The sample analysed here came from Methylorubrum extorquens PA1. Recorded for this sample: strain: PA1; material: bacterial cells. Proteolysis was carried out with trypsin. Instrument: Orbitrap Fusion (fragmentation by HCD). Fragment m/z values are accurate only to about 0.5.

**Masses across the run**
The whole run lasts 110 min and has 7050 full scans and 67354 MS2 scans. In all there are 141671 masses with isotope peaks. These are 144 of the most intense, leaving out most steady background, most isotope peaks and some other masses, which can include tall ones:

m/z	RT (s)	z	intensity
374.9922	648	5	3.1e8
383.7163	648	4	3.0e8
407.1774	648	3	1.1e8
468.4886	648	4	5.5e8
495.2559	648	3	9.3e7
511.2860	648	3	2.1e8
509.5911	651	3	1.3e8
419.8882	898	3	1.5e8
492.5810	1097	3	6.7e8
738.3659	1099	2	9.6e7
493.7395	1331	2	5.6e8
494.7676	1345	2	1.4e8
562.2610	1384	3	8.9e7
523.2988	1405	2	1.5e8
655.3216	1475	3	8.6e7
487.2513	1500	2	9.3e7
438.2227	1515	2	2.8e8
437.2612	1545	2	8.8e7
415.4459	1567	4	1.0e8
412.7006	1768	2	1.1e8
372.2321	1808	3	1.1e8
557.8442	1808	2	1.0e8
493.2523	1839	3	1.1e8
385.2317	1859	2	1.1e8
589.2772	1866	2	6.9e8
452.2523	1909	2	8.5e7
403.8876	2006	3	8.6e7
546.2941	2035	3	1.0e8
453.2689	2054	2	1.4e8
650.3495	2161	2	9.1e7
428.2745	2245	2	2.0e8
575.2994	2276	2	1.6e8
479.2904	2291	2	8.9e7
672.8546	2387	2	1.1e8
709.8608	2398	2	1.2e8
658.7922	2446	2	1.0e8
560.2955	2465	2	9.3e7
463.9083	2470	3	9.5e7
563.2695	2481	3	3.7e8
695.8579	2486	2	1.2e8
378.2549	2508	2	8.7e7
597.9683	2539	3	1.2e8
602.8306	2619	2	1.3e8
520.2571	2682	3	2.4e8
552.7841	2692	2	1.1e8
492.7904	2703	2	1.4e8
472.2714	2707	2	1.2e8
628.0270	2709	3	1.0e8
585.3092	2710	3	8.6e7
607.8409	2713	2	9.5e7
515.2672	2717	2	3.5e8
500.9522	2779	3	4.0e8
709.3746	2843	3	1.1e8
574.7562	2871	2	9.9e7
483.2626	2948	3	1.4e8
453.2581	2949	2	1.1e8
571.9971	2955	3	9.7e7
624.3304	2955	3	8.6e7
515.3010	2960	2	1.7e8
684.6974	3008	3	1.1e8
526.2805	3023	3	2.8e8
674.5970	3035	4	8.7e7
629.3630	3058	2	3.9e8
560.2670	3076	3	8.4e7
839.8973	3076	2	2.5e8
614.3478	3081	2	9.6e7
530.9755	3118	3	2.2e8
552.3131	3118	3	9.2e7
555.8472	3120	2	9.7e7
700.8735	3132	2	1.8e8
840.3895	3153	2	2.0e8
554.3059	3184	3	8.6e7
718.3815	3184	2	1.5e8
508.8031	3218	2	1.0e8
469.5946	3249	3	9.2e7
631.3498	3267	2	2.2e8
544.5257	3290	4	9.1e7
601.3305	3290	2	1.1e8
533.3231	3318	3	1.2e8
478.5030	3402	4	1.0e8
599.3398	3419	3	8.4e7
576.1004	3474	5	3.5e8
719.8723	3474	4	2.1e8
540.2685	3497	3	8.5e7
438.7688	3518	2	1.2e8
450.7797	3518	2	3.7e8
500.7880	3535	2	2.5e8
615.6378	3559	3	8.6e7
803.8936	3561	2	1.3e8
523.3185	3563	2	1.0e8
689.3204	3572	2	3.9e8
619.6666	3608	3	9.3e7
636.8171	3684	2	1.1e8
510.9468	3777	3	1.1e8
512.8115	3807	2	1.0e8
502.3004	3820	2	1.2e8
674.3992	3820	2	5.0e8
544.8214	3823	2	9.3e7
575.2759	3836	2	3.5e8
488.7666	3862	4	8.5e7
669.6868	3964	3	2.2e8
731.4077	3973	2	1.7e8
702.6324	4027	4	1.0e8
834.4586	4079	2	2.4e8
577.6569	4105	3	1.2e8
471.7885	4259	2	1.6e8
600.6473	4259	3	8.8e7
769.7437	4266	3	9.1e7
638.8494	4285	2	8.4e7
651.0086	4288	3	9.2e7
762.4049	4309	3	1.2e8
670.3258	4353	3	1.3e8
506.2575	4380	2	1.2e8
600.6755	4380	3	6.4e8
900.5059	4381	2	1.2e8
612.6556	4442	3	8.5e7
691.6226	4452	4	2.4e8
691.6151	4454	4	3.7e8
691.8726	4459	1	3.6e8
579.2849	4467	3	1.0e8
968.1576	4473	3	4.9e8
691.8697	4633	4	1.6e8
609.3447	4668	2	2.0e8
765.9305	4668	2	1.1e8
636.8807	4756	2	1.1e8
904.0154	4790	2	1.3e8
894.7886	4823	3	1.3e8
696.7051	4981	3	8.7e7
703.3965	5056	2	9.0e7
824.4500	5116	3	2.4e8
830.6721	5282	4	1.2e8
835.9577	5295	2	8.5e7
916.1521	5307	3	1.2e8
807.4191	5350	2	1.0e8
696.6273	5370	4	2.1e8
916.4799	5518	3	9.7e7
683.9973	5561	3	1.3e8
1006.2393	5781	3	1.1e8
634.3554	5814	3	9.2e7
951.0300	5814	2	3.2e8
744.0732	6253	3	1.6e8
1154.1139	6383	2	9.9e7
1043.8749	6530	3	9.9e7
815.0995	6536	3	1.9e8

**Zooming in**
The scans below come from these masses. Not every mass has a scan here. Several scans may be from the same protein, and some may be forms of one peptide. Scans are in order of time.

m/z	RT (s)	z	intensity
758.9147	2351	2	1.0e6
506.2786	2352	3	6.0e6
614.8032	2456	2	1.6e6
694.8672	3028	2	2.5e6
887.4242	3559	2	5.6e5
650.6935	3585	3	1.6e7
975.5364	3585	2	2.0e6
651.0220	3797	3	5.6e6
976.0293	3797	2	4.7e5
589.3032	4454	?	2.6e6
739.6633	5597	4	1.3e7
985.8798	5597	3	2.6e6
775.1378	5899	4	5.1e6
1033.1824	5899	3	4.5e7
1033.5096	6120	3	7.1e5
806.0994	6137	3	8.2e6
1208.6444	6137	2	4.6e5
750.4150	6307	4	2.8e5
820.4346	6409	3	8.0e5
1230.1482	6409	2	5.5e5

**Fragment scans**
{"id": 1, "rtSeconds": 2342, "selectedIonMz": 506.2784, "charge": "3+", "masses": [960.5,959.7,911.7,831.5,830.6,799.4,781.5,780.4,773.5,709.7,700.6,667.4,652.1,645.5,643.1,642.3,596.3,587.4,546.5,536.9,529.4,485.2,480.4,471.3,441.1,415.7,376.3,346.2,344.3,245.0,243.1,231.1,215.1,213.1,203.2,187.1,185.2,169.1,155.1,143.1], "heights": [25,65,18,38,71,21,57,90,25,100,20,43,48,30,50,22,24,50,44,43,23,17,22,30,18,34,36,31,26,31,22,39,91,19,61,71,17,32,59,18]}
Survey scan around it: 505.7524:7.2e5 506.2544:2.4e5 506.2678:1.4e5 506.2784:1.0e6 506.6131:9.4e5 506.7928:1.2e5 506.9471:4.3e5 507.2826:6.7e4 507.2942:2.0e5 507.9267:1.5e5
Candidate: VDETLEGGAVGLTKK - 99%
Peak identities:
ion	m/z
y3	376.3
y5	546.5
y6	645.5
y8	773.5
y9	830.6
y9 2+	415.7
y10	959.7
y10 2+	480.4
y11 2+	536.9
y12 2+	587.4
y13 2+	652.1
y14 2+	709.7
b2	215.1
b3	344.3
y5-NH3	529.4
y14-H2O 2+	700.6
a2	187.1
y9 M+1	831.5
y10 M+1	960.5

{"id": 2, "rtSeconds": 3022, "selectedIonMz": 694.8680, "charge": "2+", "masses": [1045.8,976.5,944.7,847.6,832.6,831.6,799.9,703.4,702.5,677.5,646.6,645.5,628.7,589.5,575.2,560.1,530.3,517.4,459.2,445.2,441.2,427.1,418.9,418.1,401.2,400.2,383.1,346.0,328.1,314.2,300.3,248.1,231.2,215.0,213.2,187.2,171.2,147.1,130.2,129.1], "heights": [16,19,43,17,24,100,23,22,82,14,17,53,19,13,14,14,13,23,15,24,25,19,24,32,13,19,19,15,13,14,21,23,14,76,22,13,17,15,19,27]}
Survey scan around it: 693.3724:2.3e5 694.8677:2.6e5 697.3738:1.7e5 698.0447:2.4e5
Against scan 1, this peptide measures about 128.09 Da lighter. Shared peaks include that scan's b2. Shifted by that mass: scan 1's y3 to 248.1 (y2 here), y5 to 418.1 (y4 here), y6 to 517.4 (y5 here), y8 to 645.5 (y7 here), y9 to 702.5 (y8 here).
Candidate: VDETLEGGAVGLTK - 99%
Peak identities:
ion	m/z
y1	147.1
y2	248.1
y4	418.1
y5	517.4
y7	645.5
y8	702.5
y9	831.6
y10	944.7
y11	1045.8
b2	215.0
b4	445.2
y1-H2O	129.1
y2-NH3	231.2
y4-H2O	400.2
b4-H2O	427.1
a2	187.2
a5	530.3
y7 M+1	646.6
y8 M+1	703.4
y9 M+1	832.6

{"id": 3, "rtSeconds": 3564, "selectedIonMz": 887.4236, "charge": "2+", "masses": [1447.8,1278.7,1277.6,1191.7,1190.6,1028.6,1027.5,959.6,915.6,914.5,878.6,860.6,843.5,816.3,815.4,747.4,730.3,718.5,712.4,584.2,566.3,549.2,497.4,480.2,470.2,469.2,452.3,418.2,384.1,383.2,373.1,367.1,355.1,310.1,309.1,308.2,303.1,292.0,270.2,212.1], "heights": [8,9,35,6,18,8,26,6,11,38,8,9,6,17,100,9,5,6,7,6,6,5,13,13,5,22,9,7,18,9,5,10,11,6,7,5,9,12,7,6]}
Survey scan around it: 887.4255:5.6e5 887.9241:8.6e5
Candidate: NPDGISYIVPANDDAGR - 99%
Peak identities:
ion	m/z
y3	303.1
y4	418.2
y7	718.5
y8	815.4
y9	914.5
y10	1027.5
y11	1190.6
y12	1277.6
y14	1447.8
b2	212.1
b4	384.1
b5	497.4
b6	584.2
b7	747.4
b8	860.6
b9	959.6
b3-H2O	309.1
b4-NH3	367.1
b5-NH3	480.2
b6-H2O	566.3
b7-NH3	730.3
b8-NH3	843.5
a5	469.2
precursor-H2O 2+	878.6
y8 M+1	816.3
y9 M+1	915.6
y11 M+1	1191.7
y12 M+1	1278.7

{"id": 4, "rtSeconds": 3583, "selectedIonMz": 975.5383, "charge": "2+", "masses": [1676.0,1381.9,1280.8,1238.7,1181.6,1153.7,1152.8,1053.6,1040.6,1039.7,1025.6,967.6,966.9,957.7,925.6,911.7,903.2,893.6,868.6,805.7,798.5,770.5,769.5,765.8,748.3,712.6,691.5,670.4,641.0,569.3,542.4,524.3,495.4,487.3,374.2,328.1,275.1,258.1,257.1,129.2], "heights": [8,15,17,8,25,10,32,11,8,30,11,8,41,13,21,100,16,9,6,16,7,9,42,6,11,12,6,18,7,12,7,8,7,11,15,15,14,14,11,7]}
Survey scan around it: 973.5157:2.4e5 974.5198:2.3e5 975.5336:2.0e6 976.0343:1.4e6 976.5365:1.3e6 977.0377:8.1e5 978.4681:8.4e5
Candidate: GAPDDLTKLNGVGPQLVQK - 99%
Peak identities:
ion	m/z
y2	275.1
y3	374.2
y4	487.3
y6	712.6
y7	769.5
y8	868.6
y9	925.6
y10	1039.7
y11	1152.8
y12	1280.8
y12 2+	641.0
y13	1381.9
y13 2+	691.5
y14 2+	748.3
y15 2+	805.7
b6	569.3
b7	670.4
b8	798.5
b10	1025.6
b12	1181.6
b13	1238.7
b17	1676.0
y2-H2O	257.1
y2-NH3	258.1
b9-H2O or b18-H2O 2+	893.6
y17 2+ or b9	911.7
precursor-H2O 2+	966.9
y10 M+1	1040.6
y11 M+1	1153.7

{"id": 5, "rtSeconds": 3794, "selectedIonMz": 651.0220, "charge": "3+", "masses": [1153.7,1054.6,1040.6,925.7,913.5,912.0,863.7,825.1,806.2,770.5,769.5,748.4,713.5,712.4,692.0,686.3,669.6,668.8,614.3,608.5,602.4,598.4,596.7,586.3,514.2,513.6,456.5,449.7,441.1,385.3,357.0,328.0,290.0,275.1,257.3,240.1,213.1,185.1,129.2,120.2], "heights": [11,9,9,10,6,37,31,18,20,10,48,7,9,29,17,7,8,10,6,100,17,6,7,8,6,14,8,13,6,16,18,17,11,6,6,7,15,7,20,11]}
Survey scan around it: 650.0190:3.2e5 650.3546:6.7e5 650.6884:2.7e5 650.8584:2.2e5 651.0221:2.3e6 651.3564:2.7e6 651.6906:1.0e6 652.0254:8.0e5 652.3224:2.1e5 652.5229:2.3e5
Relative to scan 4, the neutral mass is about 0.98 Da heavier. Shared peaks include that scan's y2, y6, y7, y9, y13 2+, y14 2+ and y15 2+.
Candidate: GAPDDLTKLN[+0.9840]GVGPQLVQK - 98%
Peak identities:
ion	m/z
y2	275.1
y6	712.4
y6 2+	357.0
y7	769.5
y7 2+	385.3
y9	925.7
y10	1040.6
y11	1153.7
y13 2+	692.0
y14 2+	748.4
y15 2+	806.2
y16 2+	863.7
y17 2+	912.0
y17 3+	608.5
b9 2+	456.5
b10 2+	514.2
b14 2+	668.8
y2-H2O	257.3
y5-NH3	598.4
b2 or y1-H2O	129.2
y6 M+1	713.5
y7 M+1	770.5

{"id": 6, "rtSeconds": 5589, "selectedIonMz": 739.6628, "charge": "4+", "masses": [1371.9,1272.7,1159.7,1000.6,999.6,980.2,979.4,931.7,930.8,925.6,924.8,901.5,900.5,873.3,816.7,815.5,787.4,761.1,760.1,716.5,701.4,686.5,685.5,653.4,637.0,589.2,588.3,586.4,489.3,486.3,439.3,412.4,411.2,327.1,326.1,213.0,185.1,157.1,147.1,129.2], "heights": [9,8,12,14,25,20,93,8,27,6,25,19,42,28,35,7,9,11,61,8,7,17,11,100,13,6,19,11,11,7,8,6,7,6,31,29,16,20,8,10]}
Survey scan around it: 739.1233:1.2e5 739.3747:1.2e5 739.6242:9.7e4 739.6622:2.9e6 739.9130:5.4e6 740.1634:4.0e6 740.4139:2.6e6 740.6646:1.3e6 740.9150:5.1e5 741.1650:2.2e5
Candidate: ALGGIKDMGGVPDLLFVIDTNKEQLAIK - 90%
Peak identities:
ion	m/z
y1	147.1
y6	701.4
y10	1159.7
y11	1272.7
y11 2+	637.0
y12	1371.9
y13 2+	760.1
y14 2+	816.7
y15 2+	873.3
y16 2+	930.8
y17 2+	979.4
y17 3+	653.4
y26 3+	924.8
b2	185.1
b10	900.5
b11	999.6
y1-H2O	129.2
y8-H2O	925.6
a2	157.1
a9	815.5
y12 2+ or y18 3+	686.5
b10 M+1	901.5
b11 M+1	1000.6

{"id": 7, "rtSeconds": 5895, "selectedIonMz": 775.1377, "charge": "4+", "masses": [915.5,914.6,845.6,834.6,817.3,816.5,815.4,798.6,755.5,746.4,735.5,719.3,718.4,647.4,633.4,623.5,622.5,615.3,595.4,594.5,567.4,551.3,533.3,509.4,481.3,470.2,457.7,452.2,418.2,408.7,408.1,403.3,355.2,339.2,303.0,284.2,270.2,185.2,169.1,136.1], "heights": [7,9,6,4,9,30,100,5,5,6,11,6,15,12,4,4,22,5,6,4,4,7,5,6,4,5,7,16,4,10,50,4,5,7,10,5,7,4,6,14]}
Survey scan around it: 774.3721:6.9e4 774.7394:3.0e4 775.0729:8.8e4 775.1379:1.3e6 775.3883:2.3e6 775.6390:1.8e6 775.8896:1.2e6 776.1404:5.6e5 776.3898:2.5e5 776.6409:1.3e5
Against scan 3, the neutral mass is about 1323.69 Da heavier. Shared peaks include scan 3's y3, y4, y7, y8 and y9.
Candidate: LGIPVAAIVDTNC[+57.0215]NPDGISYIVPANDDAGR - 90%
Peak identities:
ion	m/z
y3	303.0
y4	418.2
y5	533.3
y6	647.4
y7	718.4
y8	815.4
y8 2+	408.1
y9	914.6
y9 2+	457.7
b3	284.2
b6	551.3
b7	622.5
b8	735.5
b9	834.6
b17-H2O 2+	845.6
a5	452.2
immonium Y	136.1
b7 M+1	623.5
y7 M+1	719.3
y8 M+1	816.5

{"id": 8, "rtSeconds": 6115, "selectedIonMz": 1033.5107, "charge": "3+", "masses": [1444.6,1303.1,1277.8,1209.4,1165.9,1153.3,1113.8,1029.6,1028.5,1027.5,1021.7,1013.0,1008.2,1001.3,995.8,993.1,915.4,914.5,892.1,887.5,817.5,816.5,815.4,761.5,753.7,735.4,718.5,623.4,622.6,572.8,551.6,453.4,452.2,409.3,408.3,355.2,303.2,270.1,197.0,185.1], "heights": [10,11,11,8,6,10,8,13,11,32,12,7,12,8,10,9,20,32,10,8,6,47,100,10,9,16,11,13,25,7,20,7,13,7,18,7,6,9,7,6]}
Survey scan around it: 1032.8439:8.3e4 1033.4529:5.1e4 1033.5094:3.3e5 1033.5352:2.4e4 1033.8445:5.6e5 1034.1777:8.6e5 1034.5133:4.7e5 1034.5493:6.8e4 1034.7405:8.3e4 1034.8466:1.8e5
Compared with scan 7, this peptide measures about 0.99 Da heavier. The peaks in common include that scan's b6, b7, b8, y3, y7, y8, y8 2+ and y9.
Candidate: LGIPVAAIVDTN[+0.9840]C[+57.0215]NPDGISYIVPANDDAGR - 60%; LGIPVAAIVDTNC[+57.0215]N[+0.9840]PDGISYIVPANDDAGR - 15%; LGIPVAAIVDTNC[+57.0215]NPDGISYIVPANDDAGR at M+1 - 5%; something unlisted - 20%
Peak identities for the first candidate:
ion	m/z
y3	303.2
y7	718.5
y8	815.4
y8 2+	408.3
y9	914.5
y10	1027.5
y12	1277.8
y17 2+	887.5
b6	551.6
b7	622.6
b8	735.4
b12	1165.9
b7 M+1	623.4
y8 M+1	816.5
y9 M+1	915.4
y10 M+1	1028.5

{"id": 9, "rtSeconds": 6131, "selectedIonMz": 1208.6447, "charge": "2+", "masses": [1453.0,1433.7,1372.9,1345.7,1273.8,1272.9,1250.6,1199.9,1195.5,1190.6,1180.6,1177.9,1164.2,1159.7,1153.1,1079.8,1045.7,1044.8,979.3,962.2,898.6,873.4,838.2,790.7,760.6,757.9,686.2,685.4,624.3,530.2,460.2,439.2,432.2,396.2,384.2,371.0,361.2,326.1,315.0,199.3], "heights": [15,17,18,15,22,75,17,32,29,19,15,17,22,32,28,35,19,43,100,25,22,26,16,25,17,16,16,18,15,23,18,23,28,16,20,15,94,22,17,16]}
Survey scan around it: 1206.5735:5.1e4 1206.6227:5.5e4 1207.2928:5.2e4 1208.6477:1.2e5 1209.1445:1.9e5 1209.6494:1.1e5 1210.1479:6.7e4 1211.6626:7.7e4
Compared with scan 6, this peptide measures about 539.35 Da lighter. Recurring here: scan 6's y10, y11, y15 2+ and y17 2+. Moved by the same mass: that scan's b10 to 361.2 (b4 here), b11 to 460.2 (b5 here).
Candidate: DMGGVPDLLFVIDTNKEQLAIK - 90%
Peak identities:
ion	m/z
y9	1044.8
y10	1159.7
y11	1272.9
y15 2+	873.4
y17 2+	979.3
b4	361.2
b5	460.2
b9	898.6
b13	1372.9
precursor-H2O 2+	1199.9
y11 M+1	1273.8

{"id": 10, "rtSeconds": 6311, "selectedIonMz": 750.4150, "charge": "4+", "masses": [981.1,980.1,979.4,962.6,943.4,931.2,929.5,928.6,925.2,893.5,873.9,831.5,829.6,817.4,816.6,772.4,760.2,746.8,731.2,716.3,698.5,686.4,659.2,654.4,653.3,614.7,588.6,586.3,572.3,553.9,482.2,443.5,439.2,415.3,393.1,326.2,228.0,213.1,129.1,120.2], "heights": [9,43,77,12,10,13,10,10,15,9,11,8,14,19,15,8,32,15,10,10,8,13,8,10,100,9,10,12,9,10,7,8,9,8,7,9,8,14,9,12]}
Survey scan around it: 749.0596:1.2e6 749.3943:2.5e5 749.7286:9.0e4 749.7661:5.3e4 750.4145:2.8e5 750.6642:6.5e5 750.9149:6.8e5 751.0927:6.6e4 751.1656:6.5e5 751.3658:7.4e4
Candidate: [+43.0058]-ALGGIKDMGGVPDLLFVIDTNKEQLAIK - 35%; something unlisted - 65%
Peak identities:
ion	m/z
y5	572.3
y7	829.6
y13 2+	760.2
y14 2+	816.6
y17 2+	979.4
y17 3+	653.3
b2	228.0
b7	698.5
y1-H2O	129.1
y18 3+ or y12 2+	686.4
b10 or y8	943.4
immonium F	120.2

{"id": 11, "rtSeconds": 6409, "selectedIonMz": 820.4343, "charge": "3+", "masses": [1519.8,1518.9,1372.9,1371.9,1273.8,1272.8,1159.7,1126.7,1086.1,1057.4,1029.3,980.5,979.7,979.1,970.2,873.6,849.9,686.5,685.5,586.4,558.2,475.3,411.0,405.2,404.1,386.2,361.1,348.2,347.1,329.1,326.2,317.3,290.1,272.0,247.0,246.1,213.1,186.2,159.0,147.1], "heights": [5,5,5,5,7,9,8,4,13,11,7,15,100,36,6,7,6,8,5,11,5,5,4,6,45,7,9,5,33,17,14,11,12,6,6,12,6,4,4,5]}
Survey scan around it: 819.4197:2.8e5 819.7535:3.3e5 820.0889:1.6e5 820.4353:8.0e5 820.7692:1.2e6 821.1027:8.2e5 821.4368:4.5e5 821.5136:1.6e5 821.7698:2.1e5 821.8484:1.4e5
Candidate: [+43.0058]-DMGGVPDLLFVIDTNKEQLAIK - 35%; something unlisted - 65%
Peak identities:
ion	m/z
y1	147.1
y10	1159.7
y11	1272.8
y12	1371.9
y12 2+	686.5
y13	1518.9
y17 2+	979.1
y19 2+	1057.4
y20 2+	1086.1
b1	159.0
b2	290.1
b3	347.1
b4	404.1
y17-H2O 2+	970.2
b2-H2O	272.0
b3-H2O	329.1
b4-H2O	386.2
b4 M+1	405.2
y11 M+1	1273.8
y12 M+1	1372.9
y13 M+1	1519.8

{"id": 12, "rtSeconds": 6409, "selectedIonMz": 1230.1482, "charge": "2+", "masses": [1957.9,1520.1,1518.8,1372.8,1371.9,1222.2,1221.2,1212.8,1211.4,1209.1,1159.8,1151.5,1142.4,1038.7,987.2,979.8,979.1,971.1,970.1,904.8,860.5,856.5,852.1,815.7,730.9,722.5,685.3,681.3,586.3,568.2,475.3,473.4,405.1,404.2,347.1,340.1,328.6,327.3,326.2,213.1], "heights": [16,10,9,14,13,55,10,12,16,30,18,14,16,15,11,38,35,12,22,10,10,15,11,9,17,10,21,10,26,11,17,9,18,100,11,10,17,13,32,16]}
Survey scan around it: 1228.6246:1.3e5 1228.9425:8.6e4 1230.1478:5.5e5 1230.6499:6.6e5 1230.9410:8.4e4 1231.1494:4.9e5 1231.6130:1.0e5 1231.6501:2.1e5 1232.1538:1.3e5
Candidate: [+43.0058]-DMGGVPDLLFVIDTNKEQLAIK - 35%; something unlisted - 65%
Peak identities:
ion	m/z
y10	1159.8
y12	1371.9
y13	1518.8
y17 2+	979.1
y21 2+	1151.5
b3	347.1
b4	404.2
y17-H2O 2+	970.1
y21-H2O 2+	1142.4
a5	475.3
precursor-H2O 2+	1221.2
b4 M+1	405.1
y12 M+1	1372.8

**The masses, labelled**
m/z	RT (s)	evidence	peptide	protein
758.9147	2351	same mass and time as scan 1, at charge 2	VDETLEGGAVGLTKK	rpsB
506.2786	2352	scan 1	VDETLEGGAVGLTKK	rpsB
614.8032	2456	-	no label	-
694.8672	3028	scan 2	VDETLEGGAVGLTK	rpsB
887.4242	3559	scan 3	NPDGISYIVPANDDAGR	rpsB
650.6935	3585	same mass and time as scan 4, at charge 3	GAPDDLTKLNGVGPQLVQK	rpsB
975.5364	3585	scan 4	GAPDDLTKLNGVGPQLVQK	rpsB
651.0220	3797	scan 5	GAPDDLTKLN[+0.9840]GVGPQLVQK	rpsB
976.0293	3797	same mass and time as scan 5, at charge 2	GAPDDLTKLN[+0.9840]GVGPQLVQK	rpsB
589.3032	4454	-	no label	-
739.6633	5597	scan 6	ALGGIKDMGGVPDLLFVIDTNKEQLAIK	rpsB
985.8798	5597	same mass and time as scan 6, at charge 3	ALGGIKDMGGVPDLLFVIDTNKEQLAIK	rpsB
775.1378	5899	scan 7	LGIPVAAIVDTNC[+57.0215]NPDGISYIVPANDDAGR	rpsB
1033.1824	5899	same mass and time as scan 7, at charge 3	LGIPVAAIVDTNC[+57.0215]NPDGISYIVPANDDAGR	rpsB
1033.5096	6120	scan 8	LGIPVAAIVDTN[+0.9840]C[+57.0215]NPDGISYIVPANDDAGR (modification uncertain)	rpsB
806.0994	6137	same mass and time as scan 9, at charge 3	DMGGVPDLLFVIDTNKEQLAIK	rpsB
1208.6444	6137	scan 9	DMGGVPDLLFVIDTNKEQLAIK	rpsB
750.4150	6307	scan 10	[+43.0058]-ALGGIKDMGGVPDLLFVIDTNKEQLAIK (only a guess)	rpsB, if the peptide is right
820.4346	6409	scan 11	[+43.0058]-DMGGVPDLLFVIDTNKEQLAIK (only a guess)	rpsB, if the peptide is right
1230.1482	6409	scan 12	[+43.0058]-DMGGVPDLLFVIDTNKEQLAIK (only a guess)	rpsB, if the peptide is right

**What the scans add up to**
- Scans 1, 2, 3, 4, 5, 6, 7, 8 and 9: 7 peptides of Small ribosomal subunit protein uS2 (rpsB, A9W4G3, Methylorubrum extorquens). These scans cover residues 118-132, 147-174, 179-208 and 286-304 of its 355 residues. Scans 10, 11 and 12 may belong here too.